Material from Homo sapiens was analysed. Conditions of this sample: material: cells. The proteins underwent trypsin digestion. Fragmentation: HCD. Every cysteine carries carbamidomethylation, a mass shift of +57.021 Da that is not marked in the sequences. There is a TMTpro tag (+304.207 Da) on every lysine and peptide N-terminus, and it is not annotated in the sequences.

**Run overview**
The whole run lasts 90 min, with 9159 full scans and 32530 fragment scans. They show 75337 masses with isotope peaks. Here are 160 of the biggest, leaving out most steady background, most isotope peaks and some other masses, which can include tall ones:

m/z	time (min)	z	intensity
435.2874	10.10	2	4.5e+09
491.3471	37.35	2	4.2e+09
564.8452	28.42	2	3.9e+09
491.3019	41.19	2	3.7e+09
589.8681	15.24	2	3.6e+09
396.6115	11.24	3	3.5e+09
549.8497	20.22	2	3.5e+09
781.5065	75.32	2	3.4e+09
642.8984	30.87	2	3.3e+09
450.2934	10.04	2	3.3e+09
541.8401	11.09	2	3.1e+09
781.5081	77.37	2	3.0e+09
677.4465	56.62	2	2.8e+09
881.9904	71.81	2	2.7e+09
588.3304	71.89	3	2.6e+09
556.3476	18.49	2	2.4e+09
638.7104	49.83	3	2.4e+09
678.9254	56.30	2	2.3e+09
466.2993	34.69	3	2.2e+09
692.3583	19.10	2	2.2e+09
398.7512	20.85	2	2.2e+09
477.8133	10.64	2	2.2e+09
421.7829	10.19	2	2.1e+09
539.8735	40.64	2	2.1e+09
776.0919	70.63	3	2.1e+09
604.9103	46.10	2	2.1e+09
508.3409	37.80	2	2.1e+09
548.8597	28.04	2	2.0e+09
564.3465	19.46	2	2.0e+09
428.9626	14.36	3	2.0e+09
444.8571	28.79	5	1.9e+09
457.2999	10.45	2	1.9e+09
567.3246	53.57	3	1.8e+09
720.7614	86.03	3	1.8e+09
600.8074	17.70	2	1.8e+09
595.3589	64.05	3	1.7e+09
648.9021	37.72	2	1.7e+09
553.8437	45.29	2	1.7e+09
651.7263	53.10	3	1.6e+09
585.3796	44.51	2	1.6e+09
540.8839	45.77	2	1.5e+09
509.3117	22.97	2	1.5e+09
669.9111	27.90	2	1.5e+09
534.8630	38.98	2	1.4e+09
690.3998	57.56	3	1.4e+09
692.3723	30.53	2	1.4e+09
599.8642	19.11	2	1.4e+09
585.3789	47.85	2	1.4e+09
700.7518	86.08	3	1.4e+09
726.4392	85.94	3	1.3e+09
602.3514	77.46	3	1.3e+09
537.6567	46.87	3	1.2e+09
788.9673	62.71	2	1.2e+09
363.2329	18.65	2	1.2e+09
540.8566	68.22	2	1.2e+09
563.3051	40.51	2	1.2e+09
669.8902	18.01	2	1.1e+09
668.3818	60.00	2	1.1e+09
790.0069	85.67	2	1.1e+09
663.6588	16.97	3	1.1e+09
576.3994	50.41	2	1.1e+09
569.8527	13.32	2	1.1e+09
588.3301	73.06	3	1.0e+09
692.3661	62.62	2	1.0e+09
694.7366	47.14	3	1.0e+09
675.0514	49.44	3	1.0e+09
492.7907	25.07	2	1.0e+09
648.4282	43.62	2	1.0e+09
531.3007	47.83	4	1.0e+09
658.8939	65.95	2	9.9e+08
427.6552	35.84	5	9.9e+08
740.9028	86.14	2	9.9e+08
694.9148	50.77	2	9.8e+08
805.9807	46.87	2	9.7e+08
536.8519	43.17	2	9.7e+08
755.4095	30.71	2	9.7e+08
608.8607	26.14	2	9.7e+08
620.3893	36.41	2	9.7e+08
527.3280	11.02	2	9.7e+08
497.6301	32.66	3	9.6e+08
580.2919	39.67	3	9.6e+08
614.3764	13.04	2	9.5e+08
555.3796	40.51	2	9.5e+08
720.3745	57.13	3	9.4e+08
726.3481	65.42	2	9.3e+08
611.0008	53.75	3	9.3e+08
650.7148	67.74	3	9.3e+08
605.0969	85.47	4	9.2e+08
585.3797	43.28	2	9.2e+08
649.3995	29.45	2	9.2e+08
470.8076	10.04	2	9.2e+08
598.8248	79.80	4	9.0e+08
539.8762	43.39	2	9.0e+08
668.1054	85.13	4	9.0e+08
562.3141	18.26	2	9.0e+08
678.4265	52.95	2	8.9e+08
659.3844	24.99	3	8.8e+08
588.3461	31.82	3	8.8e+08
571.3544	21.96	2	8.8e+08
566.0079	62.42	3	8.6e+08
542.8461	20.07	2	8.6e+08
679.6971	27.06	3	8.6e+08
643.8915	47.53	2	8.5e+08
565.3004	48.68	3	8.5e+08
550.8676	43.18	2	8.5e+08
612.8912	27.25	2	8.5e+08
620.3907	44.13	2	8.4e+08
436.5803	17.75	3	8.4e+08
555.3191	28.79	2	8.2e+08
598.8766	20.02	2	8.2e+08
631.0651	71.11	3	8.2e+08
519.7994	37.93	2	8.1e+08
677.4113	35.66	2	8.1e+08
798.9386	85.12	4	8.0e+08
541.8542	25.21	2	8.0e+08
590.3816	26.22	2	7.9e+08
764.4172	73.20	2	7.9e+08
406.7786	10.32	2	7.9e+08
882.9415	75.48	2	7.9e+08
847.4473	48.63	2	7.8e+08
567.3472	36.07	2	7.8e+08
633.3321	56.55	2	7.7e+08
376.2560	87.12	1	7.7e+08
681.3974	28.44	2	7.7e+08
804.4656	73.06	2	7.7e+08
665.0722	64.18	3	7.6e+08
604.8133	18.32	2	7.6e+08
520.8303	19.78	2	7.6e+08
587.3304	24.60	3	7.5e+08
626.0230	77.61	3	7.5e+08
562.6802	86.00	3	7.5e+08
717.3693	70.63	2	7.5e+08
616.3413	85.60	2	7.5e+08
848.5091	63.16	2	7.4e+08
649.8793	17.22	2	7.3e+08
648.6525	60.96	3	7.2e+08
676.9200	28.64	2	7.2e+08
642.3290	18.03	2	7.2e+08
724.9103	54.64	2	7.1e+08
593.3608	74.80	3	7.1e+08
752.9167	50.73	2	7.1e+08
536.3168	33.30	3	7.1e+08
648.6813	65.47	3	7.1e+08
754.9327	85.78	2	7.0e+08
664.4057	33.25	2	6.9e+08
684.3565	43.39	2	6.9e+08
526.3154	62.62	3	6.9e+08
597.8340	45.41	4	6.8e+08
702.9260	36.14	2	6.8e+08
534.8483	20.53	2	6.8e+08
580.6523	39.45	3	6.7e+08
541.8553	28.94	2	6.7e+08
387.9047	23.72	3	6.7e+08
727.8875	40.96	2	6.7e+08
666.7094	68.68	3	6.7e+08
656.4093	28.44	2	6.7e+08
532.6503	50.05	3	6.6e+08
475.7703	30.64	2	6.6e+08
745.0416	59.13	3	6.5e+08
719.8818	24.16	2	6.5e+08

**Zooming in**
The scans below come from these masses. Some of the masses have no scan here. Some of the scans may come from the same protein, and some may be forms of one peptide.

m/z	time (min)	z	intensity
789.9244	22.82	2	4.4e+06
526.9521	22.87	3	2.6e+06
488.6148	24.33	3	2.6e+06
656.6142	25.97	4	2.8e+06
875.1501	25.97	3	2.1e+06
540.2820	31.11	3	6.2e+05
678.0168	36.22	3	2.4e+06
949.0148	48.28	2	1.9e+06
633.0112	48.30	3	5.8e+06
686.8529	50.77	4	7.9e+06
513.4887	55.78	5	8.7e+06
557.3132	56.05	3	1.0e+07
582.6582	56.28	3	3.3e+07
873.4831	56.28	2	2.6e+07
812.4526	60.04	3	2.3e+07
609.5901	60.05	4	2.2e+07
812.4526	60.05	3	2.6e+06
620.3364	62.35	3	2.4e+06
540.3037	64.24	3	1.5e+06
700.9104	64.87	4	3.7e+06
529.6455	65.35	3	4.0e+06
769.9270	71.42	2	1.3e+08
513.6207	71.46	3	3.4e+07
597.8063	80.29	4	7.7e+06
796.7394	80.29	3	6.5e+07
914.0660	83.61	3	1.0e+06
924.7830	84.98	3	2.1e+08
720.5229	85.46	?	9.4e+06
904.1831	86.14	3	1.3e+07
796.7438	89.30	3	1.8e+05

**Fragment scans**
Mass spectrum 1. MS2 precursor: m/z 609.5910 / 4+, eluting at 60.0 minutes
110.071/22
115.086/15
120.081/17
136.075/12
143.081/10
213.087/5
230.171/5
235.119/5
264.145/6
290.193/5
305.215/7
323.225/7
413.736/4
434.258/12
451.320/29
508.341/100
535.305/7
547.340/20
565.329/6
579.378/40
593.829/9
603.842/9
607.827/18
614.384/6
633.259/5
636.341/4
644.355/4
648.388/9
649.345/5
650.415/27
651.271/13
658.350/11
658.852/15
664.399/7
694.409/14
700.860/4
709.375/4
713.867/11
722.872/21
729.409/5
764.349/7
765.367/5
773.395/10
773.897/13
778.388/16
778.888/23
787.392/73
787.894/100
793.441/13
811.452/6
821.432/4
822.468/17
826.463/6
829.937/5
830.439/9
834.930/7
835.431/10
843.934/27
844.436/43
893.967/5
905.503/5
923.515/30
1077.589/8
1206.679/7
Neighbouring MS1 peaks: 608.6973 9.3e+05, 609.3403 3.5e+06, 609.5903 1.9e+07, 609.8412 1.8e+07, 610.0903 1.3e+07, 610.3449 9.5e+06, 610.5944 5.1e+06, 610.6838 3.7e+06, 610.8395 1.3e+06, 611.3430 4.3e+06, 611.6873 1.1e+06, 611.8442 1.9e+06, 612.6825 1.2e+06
Fragment assignments:
  110.071 immonium H
  115.086 int. AA-CO
  120.081 immonium F
  143.081 int. AA
  290.193 y3++
  305.215 tag ion
  434.258 b1
  451.320 y1
  508.341 y2
  547.340 b2
  579.378 y3
  607.827 b8++
  649.345 b9-H2O++
  650.415 y4
  651.271 int. PGHTEE
  658.350 b9++
  658.852 b9++ M+1
  694.409 b3
  713.867 b10-H2O++
  722.872 b10++
  778.388 b11-H2O++
  778.888 b11-NH3++
  787.392 b11++
  787.894 b11++ M+1
  822.468 b4
  834.930 b12-H2O++
  835.431 b12-H2O++ M+1
  843.934 b12++
  844.436 b12++ M+1
  905.503 b5-H2O
  923.515 b5
  1077.589 b7
Best match: ELFQTPGHTEELVAAGK, probability 99%
Protein: Proliferation marker protein Ki-67 (MKI67, P46013)

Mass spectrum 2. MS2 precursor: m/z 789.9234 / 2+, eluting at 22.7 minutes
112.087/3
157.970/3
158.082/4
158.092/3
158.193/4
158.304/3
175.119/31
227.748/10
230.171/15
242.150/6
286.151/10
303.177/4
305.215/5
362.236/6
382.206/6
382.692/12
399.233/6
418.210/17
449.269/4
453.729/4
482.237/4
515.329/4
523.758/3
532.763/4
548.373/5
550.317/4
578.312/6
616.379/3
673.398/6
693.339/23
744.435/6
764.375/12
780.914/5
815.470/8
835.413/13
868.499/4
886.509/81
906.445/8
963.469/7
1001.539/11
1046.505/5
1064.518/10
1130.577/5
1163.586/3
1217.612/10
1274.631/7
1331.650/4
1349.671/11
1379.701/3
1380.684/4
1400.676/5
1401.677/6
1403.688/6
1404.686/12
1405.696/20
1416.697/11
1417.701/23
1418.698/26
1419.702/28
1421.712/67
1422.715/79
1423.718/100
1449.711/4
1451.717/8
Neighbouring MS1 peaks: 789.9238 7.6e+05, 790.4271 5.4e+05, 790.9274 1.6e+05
Fragment assignments:
  112.087 immonium R-NH3
  158.092 y1-NH3
  175.119 y1
  286.151 y2-NH3
  303.177 y2
  305.215 tag ion
  362.236 b1
  399.233 y3-NH3
  449.269 b2
  515.329 y4
  550.317 a3
  578.312 b3
  616.379 y5
  673.398 y6
  693.339 b4
  744.435 y7
  764.375 b5
  780.914 prec-H2O++
  815.470 y8
  835.413 b6
  868.499 y9-H2O
  886.509 y9
  906.445 b7
  963.469 b8
  1001.539 y10
  1046.505 b9-H2O
  1064.518 b9
  1130.577 y11
  1163.586 b10
  1217.612 y12
Best match: GSEDAAAGTVLQR, probability 99%
Protein: Angiomotin-like protein 1 (AMOTL1, Q8IY63)

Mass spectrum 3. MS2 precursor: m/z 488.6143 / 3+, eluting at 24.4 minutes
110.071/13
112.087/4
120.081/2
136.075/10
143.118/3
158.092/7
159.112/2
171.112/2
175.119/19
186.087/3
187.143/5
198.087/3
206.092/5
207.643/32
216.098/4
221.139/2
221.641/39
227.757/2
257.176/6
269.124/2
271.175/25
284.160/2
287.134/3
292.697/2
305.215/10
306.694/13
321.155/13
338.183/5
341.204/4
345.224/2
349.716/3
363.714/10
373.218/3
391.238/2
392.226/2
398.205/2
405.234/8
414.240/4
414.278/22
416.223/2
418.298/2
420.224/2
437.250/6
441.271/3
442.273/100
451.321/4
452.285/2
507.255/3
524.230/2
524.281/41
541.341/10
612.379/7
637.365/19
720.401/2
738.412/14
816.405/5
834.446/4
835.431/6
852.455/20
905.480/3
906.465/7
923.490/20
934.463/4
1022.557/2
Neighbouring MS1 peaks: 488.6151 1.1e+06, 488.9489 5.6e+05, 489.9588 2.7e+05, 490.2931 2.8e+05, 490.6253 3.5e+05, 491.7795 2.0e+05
Fragment assignments:
  110.071 immonium H
  112.087 immonium R-NH3
  136.075 immonium Y
  143.118 int. VA-CO
  158.092 y1-NH3
  171.112 int. VA
  175.119 y1
  186.087 int. AN
  198.087 int. NT-H2O
  216.098 int. NT
  221.641 b1++
  269.124 int. ANT-H2O
  271.175 b2++
  287.134 int. ANT
  305.215 tag ion
  306.694 b3++
  321.155 y2-NH3
  338.183 y2
  363.714 b4++
  405.234 b5-H2O++
  414.240 b5++
  414.278 a1
  420.224 y3-NH3
  437.250 y3
  442.273 b1
  507.255 y4-NH3
  524.281 y4
  541.341 b2
  612.379 b3
  637.365 y5
  720.401 y6-H2O
  738.412 y6
  834.446 y7-H2O
  835.431 y7-NH3
  852.455 y7
  905.480 y8-H2O
  906.465 y8-NH3
  923.490 y8
  1022.557 y9
Best match: HVANTLSVYR, probability 99%
Protein: GPI-anchor transamidase (PIGK, Q92643)

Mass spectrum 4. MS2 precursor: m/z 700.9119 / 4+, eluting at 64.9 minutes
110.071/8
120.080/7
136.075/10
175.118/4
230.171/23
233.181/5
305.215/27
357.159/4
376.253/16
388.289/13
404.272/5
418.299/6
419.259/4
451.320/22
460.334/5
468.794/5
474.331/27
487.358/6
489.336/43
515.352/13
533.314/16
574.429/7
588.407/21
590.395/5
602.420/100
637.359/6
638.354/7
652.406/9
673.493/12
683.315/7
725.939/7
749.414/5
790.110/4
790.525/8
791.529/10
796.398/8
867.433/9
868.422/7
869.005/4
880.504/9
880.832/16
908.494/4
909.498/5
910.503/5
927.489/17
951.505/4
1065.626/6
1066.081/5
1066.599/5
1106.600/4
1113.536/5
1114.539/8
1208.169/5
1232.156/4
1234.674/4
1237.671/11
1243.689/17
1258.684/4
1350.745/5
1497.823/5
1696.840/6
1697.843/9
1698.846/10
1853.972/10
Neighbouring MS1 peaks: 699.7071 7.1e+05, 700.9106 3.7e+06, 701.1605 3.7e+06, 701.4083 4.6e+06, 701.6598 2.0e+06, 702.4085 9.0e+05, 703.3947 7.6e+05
Fragment assignments:
  120.080 immonium F
  305.215 tag ion
  357.159 int. PMQ
  404.272 y4++
  451.320 y1
  468.794 y5++
  474.331 b3++
  487.358 a2
  515.352 b2
  533.314 y6++
  590.395 y2-NH3
  652.406 b6++
  725.939 b7++
  749.414 y10++
  927.489 y13++
  1065.626 y6
  1237.671 y8
  1350.745 y9
  1497.823 y10
  1853.972 y13
Best match: PIKPMQFLGDEETVRK, probability 99%
Protein: Phosphoglycerate mutase 1 (PGAM1, P18669)

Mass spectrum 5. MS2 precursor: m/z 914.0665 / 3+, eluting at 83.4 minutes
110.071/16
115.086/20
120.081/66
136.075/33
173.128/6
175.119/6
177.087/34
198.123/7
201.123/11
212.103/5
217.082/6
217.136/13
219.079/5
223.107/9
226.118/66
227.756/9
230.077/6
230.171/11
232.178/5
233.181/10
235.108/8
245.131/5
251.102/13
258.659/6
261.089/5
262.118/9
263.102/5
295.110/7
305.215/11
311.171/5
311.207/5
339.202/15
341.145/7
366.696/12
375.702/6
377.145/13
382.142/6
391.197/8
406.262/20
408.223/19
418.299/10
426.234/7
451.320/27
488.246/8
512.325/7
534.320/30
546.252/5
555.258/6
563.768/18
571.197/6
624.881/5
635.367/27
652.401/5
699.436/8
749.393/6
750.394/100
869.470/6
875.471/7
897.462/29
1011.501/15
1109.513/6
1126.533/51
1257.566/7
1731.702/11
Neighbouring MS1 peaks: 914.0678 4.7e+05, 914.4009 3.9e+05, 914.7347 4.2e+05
Fragment assignments:
  120.081 immonium F
  136.075 immonium Y
  173.128 int. IS-CO
  177.087 y2
  198.123 int. PQ-CO
  201.123 int. IS
  217.082 int. TD
  217.136 int. MI-CO
  223.107 int. SY-CO
  226.118 int. PQ
  230.077 int. ND
  235.108 int. DF-CO
  245.131 int. MI
  251.102 int. SY
  261.089 int. ME
  262.118 int. FN
  263.102 int. DF
  295.110 int. YM
  305.215 tag ion
  339.202 int. PQI
  341.145 int. DPQ
  377.145 int. DFN
  382.142 int. SYM
  406.262 b1
  426.234 int. PQIS
  534.320 b2
  635.367 b3
  750.394 b4
  869.470 a5
  897.462 b5
  1011.501 b6
  1109.513 b7-NH3
  1126.533 b7
  1257.566 b8
  1731.702 b12
Best match: TQTDFNDMEDDDPQISYMISA, probability 99%
Protein: Importin-5 (IPO5, O00410)

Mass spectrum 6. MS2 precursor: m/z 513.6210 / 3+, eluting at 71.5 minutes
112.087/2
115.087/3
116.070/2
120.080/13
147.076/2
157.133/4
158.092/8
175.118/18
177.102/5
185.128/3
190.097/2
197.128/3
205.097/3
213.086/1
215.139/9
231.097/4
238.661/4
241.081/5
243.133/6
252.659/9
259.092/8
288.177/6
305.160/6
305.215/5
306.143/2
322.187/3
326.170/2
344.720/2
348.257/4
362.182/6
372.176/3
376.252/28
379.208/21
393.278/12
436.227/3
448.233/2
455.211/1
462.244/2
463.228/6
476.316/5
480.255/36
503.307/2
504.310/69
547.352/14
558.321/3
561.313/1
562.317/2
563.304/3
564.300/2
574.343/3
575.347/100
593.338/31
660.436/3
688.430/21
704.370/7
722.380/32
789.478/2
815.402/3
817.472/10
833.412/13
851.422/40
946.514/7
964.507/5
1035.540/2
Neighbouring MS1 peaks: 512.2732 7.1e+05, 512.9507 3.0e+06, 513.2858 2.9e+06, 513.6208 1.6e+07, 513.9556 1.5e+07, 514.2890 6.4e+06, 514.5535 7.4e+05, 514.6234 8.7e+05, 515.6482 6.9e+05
Fragment assignments:
  112.087 immonium R-NH3
  120.080 immonium F
  157.133 int. AL-CO
  158.092 y1-NH3
  175.118 y1
  177.102 int. GF-CO
  185.128 int. AL
  197.128 int. LT-H2O
  205.097 int. GF
  215.139 int. LT
  231.097 int. EE-CO
  241.081 int. EE-H2O
  243.133 int. LE
  259.092 int. EE
  305.160 y2-NH3
  305.215 tag ion
  306.143 int. TGF
  322.187 y2
  348.257 a1
  362.182 y3-NH3
  372.176 int. LEE
  376.252 b1
  379.208 y3
  462.244 y4-H2O
  463.228 y4-NH3
  476.316 a2
  480.255 y4
  504.310 b2
  547.352 a3
  558.321 b3-NH3
  575.347 b3
  593.338 y5
  660.436 a4
  688.430 b4
  704.370 y6-H2O
  722.380 y6
  789.478 a5
  817.472 b5
  833.412 y7-H2O
  851.422 y7
  946.514 b6
  964.507 y8
  1035.540 y9
Best match: AQALEELTGFR, probability 99%
Protein: Proliferation marker protein Ki-67 (MKI67, P46013)

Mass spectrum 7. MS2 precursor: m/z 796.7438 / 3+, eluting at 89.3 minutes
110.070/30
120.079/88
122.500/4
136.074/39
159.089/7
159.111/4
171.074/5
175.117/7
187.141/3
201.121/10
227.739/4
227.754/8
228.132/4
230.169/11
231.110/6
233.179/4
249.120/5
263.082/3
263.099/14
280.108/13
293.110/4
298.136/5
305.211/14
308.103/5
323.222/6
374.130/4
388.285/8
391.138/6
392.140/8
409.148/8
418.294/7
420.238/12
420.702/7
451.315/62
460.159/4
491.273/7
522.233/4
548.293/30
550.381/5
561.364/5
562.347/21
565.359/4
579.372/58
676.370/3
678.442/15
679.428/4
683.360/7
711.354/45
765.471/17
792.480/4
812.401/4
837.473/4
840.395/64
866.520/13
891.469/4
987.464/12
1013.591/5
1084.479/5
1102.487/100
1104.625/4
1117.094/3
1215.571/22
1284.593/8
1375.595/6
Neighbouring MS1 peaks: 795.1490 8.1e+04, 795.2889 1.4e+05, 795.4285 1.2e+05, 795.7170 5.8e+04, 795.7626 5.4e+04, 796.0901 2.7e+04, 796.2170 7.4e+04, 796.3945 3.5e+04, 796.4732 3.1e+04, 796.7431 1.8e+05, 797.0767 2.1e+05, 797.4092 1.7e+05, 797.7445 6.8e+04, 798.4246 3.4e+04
Fragment assignments:
  120.079 immonium F
  136.074 immonium Y
  228.132 int. VQ
  231.110 int. FT-H2O
  249.120 int. FT
  263.099 int. FD
  280.108 int. CF-CO
  293.110 int. YE
  305.211 tag ion
  308.103 int. CF
  374.130 int. EFD-H2O
  391.138 int. CFT-H2O
  392.140 int. EFD
  409.148 int. CFT
  420.238 b1
  451.315 y1
  491.273 b2
  522.233 int. ICFT
  548.293 b3
  561.364 y2-H2O
  562.347 y2-NH3
  579.372 y2
  678.442 y3
  683.360 a4
  711.354 b4
  765.471 y4
  812.401 a5
  840.395 b5
  866.520 y5
  987.464 b6
  1013.591 y6
  1084.479 b7-H2O
  1102.487 b7
  1215.571 b8
  1375.595 b9
Best match: DAGYEFDICFTSVQK, probability 90%
Protein: Phosphoglycerate mutase 1 (PGAM1, P18669)

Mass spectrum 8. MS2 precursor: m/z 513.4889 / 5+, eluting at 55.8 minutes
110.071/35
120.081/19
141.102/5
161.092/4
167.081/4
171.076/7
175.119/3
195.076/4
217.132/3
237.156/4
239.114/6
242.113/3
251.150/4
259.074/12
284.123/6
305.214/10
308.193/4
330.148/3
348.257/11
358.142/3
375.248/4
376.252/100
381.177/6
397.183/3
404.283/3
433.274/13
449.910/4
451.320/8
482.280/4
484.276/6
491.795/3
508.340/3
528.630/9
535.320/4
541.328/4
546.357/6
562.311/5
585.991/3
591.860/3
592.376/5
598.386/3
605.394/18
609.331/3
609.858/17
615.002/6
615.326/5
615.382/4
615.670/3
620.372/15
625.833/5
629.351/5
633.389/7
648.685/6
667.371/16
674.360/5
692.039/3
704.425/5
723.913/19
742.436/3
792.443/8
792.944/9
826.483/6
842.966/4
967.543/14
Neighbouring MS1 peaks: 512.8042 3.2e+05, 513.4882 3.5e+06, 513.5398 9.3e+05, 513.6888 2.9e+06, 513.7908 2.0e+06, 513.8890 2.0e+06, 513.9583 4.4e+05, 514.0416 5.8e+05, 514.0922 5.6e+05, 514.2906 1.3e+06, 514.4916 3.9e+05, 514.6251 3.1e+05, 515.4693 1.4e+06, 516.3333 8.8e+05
Fragment assignments:
  110.071 immonium H
  120.081 immonium F
  239.114 int. TH
  251.150 int. HL
  305.214 tag ion
  348.257 a1
  376.252 b1
  397.183 int. SATH
  451.320 y1
  491.795 y5++
  528.630 y10+++
  541.328 y6++
  562.311 y11+++
  585.991 y12+++
  592.376 a3
  598.386 y2
  609.858 y7++
  615.002 y13+++
  620.372 b3
  648.685 y14+++
  667.371 y8++
  723.913 y9++
  792.443 y10++
  792.944 y10++ M+1
  826.483 y4
  842.966 y11++
Best match: APFTSATHLDHVRPMFK, probability 99%
Protein: Brefeldin A-inhibited guanine nucleotide-exchange protein 2 (ARFGEF2, Q9Y6D5)

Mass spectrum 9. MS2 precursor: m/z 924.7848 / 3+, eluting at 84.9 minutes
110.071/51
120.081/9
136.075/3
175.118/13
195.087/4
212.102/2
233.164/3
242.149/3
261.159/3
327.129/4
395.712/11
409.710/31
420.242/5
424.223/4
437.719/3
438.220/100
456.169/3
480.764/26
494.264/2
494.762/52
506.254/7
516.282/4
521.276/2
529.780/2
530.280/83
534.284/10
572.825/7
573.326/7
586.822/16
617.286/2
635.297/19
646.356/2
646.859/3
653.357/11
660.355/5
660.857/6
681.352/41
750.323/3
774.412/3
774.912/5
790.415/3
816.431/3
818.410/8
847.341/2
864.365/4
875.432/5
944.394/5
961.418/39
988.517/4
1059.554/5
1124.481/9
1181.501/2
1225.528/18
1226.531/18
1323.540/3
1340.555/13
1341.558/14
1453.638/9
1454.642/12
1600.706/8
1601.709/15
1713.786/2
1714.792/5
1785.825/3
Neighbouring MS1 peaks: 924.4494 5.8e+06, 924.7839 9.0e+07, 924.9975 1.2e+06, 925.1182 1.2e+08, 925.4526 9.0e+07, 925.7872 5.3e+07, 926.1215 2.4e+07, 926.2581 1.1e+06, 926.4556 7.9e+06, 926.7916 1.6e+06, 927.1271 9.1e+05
Fragment assignments:
  110.071 immonium H
  120.081 immonium F
  136.075 immonium Y
  175.118 y1
  195.087 int. HG
  212.102 int. PN
  233.164 int. IF-CO
  242.149 int. GLA
  261.159 int. IF
  327.129 int. PND
  409.710 b4++
  420.242 b1
  438.220 b5++
  456.169 int. PNDE
  494.762 b6++
  506.254 y4
  521.276 b7-H2O++
  530.280 b7++
  534.284 b2
  586.822 b8++
  617.286 y5-H2O
  635.297 y5
  653.357 a3
  660.355 b9++
  660.857 b9++ M+1
  681.352 b3
  750.323 y6
  774.412 b11++
  774.912 b11++ M+1
  790.415 a4
  816.431 b12-NH3++
  818.410 b4
  847.341 y7-NH3
  864.365 y7
  875.432 b5
  944.394 y8-NH3
  961.418 y8
  988.517 b6
  1059.554 b7
  1124.481 y9
  1225.528 y10
  1226.531 y10 M+1
  1323.540 y11-NH3
  1340.555 y11
  1341.558 y11 M+1
  1453.638 y12
  1454.642 y12 M+1
  1600.706 y13
  1601.709 y13 M+1
  1713.786 y14
Best match: DNFHGLAIFLDTYPNDETTER, probability 99%
Protein: Vesicular integral-membrane protein VIP36 (LMAN2, Q12907)

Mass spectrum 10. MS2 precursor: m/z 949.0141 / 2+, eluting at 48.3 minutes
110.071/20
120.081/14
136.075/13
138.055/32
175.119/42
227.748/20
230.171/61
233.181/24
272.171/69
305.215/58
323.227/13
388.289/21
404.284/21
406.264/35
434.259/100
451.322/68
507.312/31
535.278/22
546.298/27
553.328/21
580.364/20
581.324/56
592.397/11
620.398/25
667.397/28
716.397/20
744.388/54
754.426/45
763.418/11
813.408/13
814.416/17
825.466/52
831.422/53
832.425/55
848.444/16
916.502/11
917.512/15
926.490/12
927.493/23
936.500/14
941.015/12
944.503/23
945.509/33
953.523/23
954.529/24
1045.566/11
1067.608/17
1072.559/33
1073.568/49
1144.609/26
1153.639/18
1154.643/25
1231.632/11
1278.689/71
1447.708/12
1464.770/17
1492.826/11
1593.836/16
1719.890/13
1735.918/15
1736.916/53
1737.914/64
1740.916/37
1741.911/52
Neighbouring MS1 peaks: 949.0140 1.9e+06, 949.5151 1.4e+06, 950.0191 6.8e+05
Fragment assignments:
  120.081 immonium F
  136.075 immonium Y
  305.215 tag ion
  406.264 a1
  434.259 b1
  451.322 y1
  553.328 a2
  580.364 y2
  581.324 b2
  667.397 y3
  716.397 a3
  744.388 b3
  754.426 y4
  813.408 b4-H2O
  825.466 y5
  831.422 b4
  832.425 b4 M+1
  926.490 b5-H2O
  936.500 y6-NH3
  944.503 b5
  953.523 y6
  954.529 y6 M+1
  1072.559 b6
  1153.639 y8
  1154.643 y8 M+1
Best match: EFYSLQASSEK, probability 99%
Protein: Progesterone-induced-blocking factor 1 (PIBF1, Q8WXW3)

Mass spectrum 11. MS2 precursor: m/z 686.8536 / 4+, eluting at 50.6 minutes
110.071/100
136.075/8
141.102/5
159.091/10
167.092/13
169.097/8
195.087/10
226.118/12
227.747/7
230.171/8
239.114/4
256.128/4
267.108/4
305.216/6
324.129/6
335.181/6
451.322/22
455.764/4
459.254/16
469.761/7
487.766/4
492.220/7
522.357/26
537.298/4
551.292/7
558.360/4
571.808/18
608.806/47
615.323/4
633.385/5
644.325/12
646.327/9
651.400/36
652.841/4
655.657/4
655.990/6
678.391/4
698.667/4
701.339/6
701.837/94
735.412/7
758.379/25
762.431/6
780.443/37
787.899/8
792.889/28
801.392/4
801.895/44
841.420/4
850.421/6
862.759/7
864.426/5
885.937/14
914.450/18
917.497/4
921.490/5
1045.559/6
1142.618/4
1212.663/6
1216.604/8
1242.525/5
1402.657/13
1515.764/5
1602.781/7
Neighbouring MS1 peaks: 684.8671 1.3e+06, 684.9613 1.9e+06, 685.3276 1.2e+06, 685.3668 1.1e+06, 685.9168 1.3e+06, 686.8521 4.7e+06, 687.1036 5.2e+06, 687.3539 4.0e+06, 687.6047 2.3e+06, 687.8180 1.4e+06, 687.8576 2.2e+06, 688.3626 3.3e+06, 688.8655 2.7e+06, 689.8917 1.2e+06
Fragment assignments:
  110.071 immonium H
  136.075 immonium Y
  141.102 int. PA-CO
  159.091 immonium W
  167.092 int. GH-CO
  169.097 int. PA
  195.087 int. GH
  226.118 int. PAG
  239.114 int. HE-CO
  256.128 int. SPA
  267.108 int. HE
  305.216 tag ion
  324.129 int. GHE
  451.322 y1
  459.254 y5++
  469.761 b5++
  487.766 y6++
  492.220 int. PAGHE
  522.357 y2
  551.292 b6++
  571.808 y8++
  608.806 b7++
  615.323 y9++
  633.385 y3-H2O
  644.325 b8++
  651.400 y3
  655.657 b15+++
  655.990 b15+++ M+1
  678.391 b3-NH3
  698.667 b16+++
  701.837 b9++
  735.412 b4-NH3
  758.379 b10++
  762.431 y4-H2O
  780.443 y4
  792.889 b11-H2O++
  801.895 b11++
  841.420 b12-H2O++
  850.421 b12++
  885.937 b13++
  914.450 b14++
  917.497 y5
  921.490 b5-NH3
  1045.559 y7
  1142.618 y8
  1216.604 b7
  1402.657 b9
  1515.764 b10
  1602.781 b11
Best match: RFSGWYDADLSPAGHEEAK, probability 99%
Protein: Phosphoglycerate mutase 1 (PGAM1, P18669)

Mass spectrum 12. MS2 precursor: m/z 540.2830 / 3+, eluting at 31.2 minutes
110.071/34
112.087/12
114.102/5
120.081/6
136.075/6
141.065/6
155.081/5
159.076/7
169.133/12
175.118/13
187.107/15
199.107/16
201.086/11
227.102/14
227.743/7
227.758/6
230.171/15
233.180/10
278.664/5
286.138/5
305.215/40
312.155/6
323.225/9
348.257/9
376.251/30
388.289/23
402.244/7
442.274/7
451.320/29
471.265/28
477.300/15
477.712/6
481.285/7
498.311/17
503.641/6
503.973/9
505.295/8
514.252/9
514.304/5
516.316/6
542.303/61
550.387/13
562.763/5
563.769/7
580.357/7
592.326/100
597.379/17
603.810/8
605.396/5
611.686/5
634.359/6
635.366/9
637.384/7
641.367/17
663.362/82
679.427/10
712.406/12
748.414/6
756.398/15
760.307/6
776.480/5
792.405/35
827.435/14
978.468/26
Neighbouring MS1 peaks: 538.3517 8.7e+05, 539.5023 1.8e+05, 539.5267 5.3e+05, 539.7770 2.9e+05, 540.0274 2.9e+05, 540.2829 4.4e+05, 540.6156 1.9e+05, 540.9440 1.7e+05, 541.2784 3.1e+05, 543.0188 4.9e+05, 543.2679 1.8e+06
Fragment assignments:
  112.087 immonium R-NH3
  141.065 int. AS(-h2o)
  175.118 y1
  201.086 int. AE
  286.138 int. ADV
  305.215 tag ion
  348.257 a1
  376.251 b1
  402.244 y3
  471.265 y4
  477.300 b2
  542.303 y5
  562.763 y11-H2O++
  592.326 b3
  635.366 a4
  641.367 y6
  663.362 b4
  756.398 y7
  792.405 b5
  827.435 y8
  978.468 b7
Best match: ATDAEADVAS(-h2o)LNR, probability 90%
Protein: Tropomyosin beta chain (TPM2, P07951) (or a close relative)

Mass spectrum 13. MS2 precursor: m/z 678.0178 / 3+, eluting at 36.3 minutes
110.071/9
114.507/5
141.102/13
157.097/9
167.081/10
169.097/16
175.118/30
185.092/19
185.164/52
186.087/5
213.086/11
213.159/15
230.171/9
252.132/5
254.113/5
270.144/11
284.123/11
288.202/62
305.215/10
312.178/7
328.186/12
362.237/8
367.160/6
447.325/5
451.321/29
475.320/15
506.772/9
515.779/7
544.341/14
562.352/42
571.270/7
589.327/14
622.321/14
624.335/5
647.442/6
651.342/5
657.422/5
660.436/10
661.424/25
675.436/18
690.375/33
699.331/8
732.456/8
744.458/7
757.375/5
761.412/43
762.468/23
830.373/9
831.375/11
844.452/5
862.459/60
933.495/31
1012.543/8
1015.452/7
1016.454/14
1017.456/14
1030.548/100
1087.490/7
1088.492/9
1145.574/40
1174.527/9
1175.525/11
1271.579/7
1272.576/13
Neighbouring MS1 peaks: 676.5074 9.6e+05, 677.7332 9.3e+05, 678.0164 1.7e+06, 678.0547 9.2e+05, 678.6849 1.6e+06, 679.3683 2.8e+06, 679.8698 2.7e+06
Fragment assignments:
  110.071 immonium H
  175.118 y1
  305.215 tag ion
  312.178 y2
  362.237 b1
  447.325 a2
  475.320 b2
  544.341 b3-H2O
  562.352 b3
  571.270 y4
  647.442 a4
  657.422 b4-H2O
  675.436 b4
  699.331 y5
  744.458 b5-H2O
  762.468 b5
  830.373 y6
  1015.452 y8
Best match: GISISPSAGQMQMQHR, probability 99%
Protein: Serine/threonine-protein kinase SIK3 (SIK3, Q9Y2K2)

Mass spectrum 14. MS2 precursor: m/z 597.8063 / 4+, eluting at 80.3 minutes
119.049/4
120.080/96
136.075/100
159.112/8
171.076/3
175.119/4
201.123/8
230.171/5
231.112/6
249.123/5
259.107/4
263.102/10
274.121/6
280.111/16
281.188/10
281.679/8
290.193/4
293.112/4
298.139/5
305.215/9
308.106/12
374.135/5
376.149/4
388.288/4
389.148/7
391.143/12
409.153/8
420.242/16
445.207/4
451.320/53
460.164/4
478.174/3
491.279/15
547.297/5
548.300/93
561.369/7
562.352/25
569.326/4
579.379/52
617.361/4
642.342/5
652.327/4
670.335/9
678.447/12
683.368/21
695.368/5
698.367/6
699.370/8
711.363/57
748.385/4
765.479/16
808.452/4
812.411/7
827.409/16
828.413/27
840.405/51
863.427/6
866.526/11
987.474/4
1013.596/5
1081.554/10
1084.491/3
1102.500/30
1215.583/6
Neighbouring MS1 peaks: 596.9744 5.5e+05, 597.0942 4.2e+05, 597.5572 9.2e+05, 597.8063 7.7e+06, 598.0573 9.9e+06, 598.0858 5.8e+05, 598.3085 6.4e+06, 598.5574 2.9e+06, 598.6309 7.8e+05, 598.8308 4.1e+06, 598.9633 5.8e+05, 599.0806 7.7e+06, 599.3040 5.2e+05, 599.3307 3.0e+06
Same neutral mass as scan 7, at another charge, but 9 min earlier. Recurring here: scan 7's b7, b8, y1, y2, y3, y4, y5 and y6.
Fragment assignments:
  120.080 immonium F
  136.075 immonium Y
  231.112 int. FT-H2O
  249.123 int. FT
  263.102 int. FD
  274.121 int. IC
  280.111 int. CF-CO
  281.679 y2-NH3++
  290.193 y2++
  293.112 int. YE
  305.215 tag ion
  308.106 int. CF
  389.148 int. DIC
  391.143 int. CFT-H2O
  409.153 int. CFT
  420.242 b1
  451.320 y1
  491.279 b2
  548.300 b3
  561.369 y2-H2O
  562.352 y2-NH3
  579.379 y2
  678.447 y3
  683.368 a4
  711.363 b4
  765.479 y4
  812.411 a5
  840.405 b5
  866.526 y5
  987.474 b6
  1013.596 y6
  1084.491 b7-H2O
  1102.500 b7
  1215.583 b8
Best match: DAGYEFDICFTSVQK, probability 99%
Protein: Phosphoglycerate mutase 1 (PGAM1, P18669)

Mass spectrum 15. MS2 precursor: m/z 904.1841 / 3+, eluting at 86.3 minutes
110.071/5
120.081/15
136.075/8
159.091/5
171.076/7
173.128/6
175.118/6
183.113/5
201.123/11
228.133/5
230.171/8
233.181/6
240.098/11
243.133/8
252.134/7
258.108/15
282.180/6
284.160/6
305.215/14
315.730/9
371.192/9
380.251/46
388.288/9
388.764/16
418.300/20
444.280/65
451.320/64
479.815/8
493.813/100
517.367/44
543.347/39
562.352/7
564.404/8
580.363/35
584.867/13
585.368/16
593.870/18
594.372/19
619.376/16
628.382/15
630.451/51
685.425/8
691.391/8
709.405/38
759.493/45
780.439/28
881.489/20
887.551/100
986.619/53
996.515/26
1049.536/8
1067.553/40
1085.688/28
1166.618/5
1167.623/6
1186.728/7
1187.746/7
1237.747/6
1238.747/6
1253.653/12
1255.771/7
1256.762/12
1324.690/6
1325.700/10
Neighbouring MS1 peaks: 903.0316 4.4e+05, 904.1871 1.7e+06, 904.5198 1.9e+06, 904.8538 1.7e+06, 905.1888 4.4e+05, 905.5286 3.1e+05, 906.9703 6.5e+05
Fragment assignments:
  173.128 int. VT-CO
  183.113 int. VT-H2O
  201.123 int. VT
  228.133 int. QV
  240.098 int. EQ-H2O
  243.133 int. LE
  258.108 int. EQ
  305.215 tag ion
  371.192 int. LEQ
  418.300 b1
  451.320 y1
  517.367 b2
  562.352 y2-H2O
  580.363 y2
  630.451 b3
  691.391 y3-H2O
  709.405 y3
  759.493 b4
  780.439 y4
  881.489 y5
  887.551 b5
  986.619 b6
  996.515 y6
  1049.536 y7-H2O
  1067.553 y7
  1085.688 b7
  1166.618 y8
  1167.623 y8 M+1
  1186.728 b8
  1253.653 y9
  1324.690 y10
  1325.700 y10 M+1
Best match: LVLEQVVTSIASVADTAEEK, probability 99%
Protein: Importin-5 (IPO5, O00410)

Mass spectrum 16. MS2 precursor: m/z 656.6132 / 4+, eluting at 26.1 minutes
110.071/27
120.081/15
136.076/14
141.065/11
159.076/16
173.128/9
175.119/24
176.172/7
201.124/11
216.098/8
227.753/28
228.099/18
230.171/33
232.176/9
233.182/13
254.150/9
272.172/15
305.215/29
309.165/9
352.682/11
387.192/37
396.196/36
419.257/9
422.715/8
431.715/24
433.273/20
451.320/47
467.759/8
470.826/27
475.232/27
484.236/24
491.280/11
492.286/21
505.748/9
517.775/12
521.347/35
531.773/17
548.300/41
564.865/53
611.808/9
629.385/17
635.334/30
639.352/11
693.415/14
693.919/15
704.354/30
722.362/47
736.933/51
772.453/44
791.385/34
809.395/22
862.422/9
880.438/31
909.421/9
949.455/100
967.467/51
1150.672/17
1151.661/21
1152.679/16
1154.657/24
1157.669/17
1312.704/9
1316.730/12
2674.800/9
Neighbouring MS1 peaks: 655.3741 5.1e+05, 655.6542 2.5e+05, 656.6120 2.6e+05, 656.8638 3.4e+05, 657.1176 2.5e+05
Fragment assignments:
  141.065 int. SA-H2O
  159.076 int. SA
  173.128 int. SL-CO
  201.124 int. SL
  216.098 int. SAG
  305.215 tag ion
  433.273 b1
  451.320 y1
  470.826 y3++
  521.347 y4++
  548.300 b2
  564.865 y5++
  629.385 y6++
  635.334 b3
  693.415 y8++
  693.919 y8++ M+1
  704.354 b4-H2O
  722.362 b4
  736.933 y9++
  772.453 y10++
  791.385 b5-H2O
  809.395 b5
  862.422 b6-H2O
  880.438 b6
  949.455 b7-H2O
  967.467 b7
Best match: QDSSSASLASAGESTGKK, probability 99%
Protein: NK-tumor recognition protein (NKTR, P30414)

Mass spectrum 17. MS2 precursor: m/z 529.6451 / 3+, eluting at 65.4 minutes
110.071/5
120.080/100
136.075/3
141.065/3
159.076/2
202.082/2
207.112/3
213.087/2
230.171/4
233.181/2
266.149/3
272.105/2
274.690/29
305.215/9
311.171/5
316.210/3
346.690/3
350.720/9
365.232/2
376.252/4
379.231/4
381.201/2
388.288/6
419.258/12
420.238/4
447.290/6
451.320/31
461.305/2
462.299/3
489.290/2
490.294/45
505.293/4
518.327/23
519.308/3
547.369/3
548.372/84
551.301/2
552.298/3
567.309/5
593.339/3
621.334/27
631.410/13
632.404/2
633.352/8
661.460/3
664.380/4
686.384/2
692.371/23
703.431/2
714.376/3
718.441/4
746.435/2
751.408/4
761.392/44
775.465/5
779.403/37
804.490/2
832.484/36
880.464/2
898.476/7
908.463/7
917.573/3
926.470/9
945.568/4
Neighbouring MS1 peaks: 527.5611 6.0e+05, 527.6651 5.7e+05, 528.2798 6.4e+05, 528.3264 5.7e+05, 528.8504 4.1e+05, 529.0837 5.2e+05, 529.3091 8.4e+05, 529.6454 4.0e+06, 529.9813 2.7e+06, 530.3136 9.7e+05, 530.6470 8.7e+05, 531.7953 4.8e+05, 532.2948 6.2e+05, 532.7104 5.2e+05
Fragment assignments:
  120.080 immonium F
  141.065 int. AS-H2O
  159.076 int. AS
  274.690 y2++
  305.215 tag ion
  419.258 b1
  451.320 y1
  462.299 a2
  490.294 b2
  548.372 y2
  593.339 a3
  621.334 b3
  661.460 y3
  664.380 a4
  692.371 b4
  751.408 a5
  761.392 b5-H2O
  779.403 b5
  898.476 a6
  908.463 b6-H2O
  926.470 b6
Best match: NAMASFLPK, probability 99%
Protein: ATPase PAAT (PAAT, Q9H8K7)

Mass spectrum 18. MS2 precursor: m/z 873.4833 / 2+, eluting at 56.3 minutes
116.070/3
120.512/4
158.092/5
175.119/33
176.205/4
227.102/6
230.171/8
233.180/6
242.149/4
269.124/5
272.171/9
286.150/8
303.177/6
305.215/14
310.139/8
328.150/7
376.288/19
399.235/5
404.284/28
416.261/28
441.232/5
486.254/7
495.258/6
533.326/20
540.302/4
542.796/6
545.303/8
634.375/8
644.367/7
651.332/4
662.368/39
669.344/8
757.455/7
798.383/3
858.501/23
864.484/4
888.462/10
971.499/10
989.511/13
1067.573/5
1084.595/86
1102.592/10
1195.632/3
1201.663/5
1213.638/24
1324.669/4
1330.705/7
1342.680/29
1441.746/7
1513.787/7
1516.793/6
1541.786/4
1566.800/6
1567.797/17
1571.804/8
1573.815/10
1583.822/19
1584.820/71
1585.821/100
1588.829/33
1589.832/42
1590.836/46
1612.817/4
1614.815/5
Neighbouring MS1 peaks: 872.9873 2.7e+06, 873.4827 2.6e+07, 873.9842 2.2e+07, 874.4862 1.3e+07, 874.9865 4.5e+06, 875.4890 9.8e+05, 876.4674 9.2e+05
Fragment assignments:
  158.092 y1-NH3
  175.119 y1
  227.102 int. EP
  242.149 int. LQ
  286.150 y2-NH3
  303.177 y2
  305.215 tag ion
  310.139 int. PET-H2O
  328.150 int. PET
  376.288 a1
  399.235 y3-NH3
  404.284 b1
  416.261 y3
  441.232 int. PETL
  533.326 b2
  540.302 int. PETLV
  542.796 y9++
  545.303 y4
  634.375 a3
  644.367 y5
  662.368 b3
  669.344 int. PETLVE
  757.455 y6
  858.501 y7
  864.484 prec-H2O++
  888.462 b5
  971.499 b6-H2O
  989.511 b6
  1067.573 y9-NH3
  1084.595 y9
  1102.592 b7
  1195.632 y10-H2O
  1201.663 b8
  1213.638 y10
  1324.669 y11-H2O
  1330.705 b9
  1342.680 y11
Best match: VEEPETLVELQR, probability 99%
Protein: ATP synthase mitochondrial F1 complex assembly factor 2 (ATPAF2, Q8N5M1)

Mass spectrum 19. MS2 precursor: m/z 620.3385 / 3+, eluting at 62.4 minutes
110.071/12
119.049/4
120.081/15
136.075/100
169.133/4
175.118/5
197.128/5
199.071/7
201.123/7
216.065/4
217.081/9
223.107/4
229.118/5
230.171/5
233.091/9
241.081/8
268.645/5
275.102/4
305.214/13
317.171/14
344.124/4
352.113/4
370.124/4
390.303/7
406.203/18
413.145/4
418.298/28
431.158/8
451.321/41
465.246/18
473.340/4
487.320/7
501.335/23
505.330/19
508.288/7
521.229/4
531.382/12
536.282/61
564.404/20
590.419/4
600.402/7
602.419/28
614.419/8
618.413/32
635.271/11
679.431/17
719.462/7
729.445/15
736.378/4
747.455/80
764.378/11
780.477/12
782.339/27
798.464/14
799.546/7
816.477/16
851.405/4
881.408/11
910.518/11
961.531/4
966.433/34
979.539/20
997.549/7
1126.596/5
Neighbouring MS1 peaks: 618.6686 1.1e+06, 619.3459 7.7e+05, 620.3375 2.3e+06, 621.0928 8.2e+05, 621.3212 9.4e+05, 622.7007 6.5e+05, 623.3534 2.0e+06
Fragment assignments:
  305.214 tag ion
  431.158 int. PMSD
  451.321 y1
  465.246 b1
  508.288 a2
  536.282 b2
  564.404 y2
  679.431 y3
  736.378 a4
  764.378 b4
  780.477 y4
  851.405 b5
  966.433 b6
Best match: CAPMSDLTDLK, probability 90%
Protein: Proliferation marker protein Ki-67 (MKI67, P46013)

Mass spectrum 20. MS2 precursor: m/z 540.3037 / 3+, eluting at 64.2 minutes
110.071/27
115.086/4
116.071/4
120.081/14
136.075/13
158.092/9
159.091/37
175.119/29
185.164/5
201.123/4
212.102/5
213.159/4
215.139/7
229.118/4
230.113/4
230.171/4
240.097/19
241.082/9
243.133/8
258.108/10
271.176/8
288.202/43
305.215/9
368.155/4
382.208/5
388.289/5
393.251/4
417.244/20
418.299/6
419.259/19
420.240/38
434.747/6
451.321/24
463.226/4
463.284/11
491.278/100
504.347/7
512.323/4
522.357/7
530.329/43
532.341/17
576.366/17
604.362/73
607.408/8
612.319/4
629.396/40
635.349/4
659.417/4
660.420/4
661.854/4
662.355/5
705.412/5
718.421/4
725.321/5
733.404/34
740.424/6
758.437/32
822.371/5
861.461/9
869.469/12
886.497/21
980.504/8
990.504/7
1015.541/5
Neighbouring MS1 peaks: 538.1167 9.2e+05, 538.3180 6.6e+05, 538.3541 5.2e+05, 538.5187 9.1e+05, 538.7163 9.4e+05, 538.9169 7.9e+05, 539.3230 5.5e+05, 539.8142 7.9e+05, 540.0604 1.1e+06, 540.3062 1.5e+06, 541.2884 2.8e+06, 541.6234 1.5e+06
Fragment assignments:
  158.092 y1-NH3
  175.119 y1
  185.164 int. VI-CO
  201.123 int. EV-CO
  213.159 int. VI
  215.139 int. LE-CO
  229.118 int. EV
  230.113 int. EQ-CO
  240.097 int. EQ-H2O
  243.133 int. LE
  258.108 int. EQ
  271.176 y2-NH3
  288.202 y2
  305.215 tag ion
  417.244 y3
  420.240 b1
  434.747 y7-H2O++
  463.284 a2
  491.278 b2
  512.323 y4-H2O
  530.329 y4
  576.366 a3
  604.362 b3
  629.396 y5
  705.412 a4
  733.404 b4
  740.424 y6-H2O
  758.437 y6
  861.461 b5
  869.469 y7-NH3
  886.497 y7
  990.504 b6
  1015.541 y8
Best match: DALEQEVIELR, probability 99%
Protein: Progesterone-induced-blocking factor 1 (PIBF1, Q8WXW3)

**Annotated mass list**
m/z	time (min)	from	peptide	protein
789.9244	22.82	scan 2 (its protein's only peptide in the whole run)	GSEDAAAGTVLQR	AMOTL1 (rests on one peptide)
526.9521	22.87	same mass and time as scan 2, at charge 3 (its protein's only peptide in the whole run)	GSEDAAAGTVLQR	AMOTL1 (rests on one peptide)
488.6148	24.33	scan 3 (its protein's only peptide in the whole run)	HVANTLSVYR	PIGK (rests on one peptide)
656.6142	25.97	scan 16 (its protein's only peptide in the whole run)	QDSSSASLASAGESTGKK	NKTR (rests on one peptide)
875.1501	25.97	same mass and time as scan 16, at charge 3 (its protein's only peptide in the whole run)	QDSSSASLASAGESTGKK	NKTR (rests on one peptide)
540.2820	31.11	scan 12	ATDAEADVAS(-h2o)LNR	TPM2 (or a close relative)
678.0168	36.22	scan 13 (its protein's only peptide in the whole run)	GISISPSAGQMQMQHR	SIK3 (rests on one peptide)
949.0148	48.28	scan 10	EFYSLQASSEK	PIBF1
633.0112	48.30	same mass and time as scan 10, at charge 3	EFYSLQASSEK	PIBF1
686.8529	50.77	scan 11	RFSGWYDADLSPAGHEEAK	PGAM1
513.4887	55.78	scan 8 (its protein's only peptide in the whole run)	APFTSATHLDHVRPMFK	ARFGEF2 (rests on one peptide)
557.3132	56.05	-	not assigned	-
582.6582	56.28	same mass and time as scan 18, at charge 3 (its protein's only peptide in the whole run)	VEEPETLVELQR	ATPAF2 (rests on one peptide)
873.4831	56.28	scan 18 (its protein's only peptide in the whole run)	VEEPETLVELQR	ATPAF2 (rests on one peptide)
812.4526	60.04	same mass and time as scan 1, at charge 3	ELFQTPGHTEELVAAGK	MKI67
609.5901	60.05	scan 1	ELFQTPGHTEELVAAGK	MKI67
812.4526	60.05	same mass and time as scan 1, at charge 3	ELFQTPGHTEELVAAGK	MKI67
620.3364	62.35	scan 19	CAPMSDLTDLK	MKI67
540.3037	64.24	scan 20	DALEQEVIELR	PIBF1
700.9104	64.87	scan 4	PIKPMQFLGDEETVRK	PGAM1
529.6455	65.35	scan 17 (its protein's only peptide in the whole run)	NAMASFLPK	PAAT (rests on one peptide)
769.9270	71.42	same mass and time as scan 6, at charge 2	AQALEELTGFR	MKI67
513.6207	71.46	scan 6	AQALEELTGFR	MKI67
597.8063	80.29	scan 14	DAGYEFDICFTSVQK	PGAM1
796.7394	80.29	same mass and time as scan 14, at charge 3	DAGYEFDICFTSVQK	PGAM1
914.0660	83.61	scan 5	TQTDFNDMEDDDPQISYMISA	IPO5
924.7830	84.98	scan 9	DNFHGLAIFLDTYPNDETTER	LMAN2
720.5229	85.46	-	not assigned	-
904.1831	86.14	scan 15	LVLEQVVTSIASVADTAEEK	IPO5
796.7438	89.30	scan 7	DAGYEFDICFTSVQK	PGAM1

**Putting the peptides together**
- Scans 1, 6 and 19: 3 peptides of Proliferation marker protein Ki-67 (MKI67, P46013). These scans cover residues 958-968, 1229-1245 and 1826-1836 of its 3256 residues.
- Scans 4, 7, 11 and 14: 3 peptides of Phosphoglycerate mutase 1 (PGAM1, P18669). These scans cover residues 21-39, 47-61 and 226-241 of its 254 residues.
- Scans 5 and 15: 2 peptides of Importin-5 (IPO5, O00410). These scans cover residues 507-526 and 587-607 of its 1097 residues.
- Scans 10 and 20: 2 peptides of Progesterone-induced-blocking factor 1 (PIBF1, Q8WXW3). These scans cover residues 272-282 and 501-511 of its 757 residues.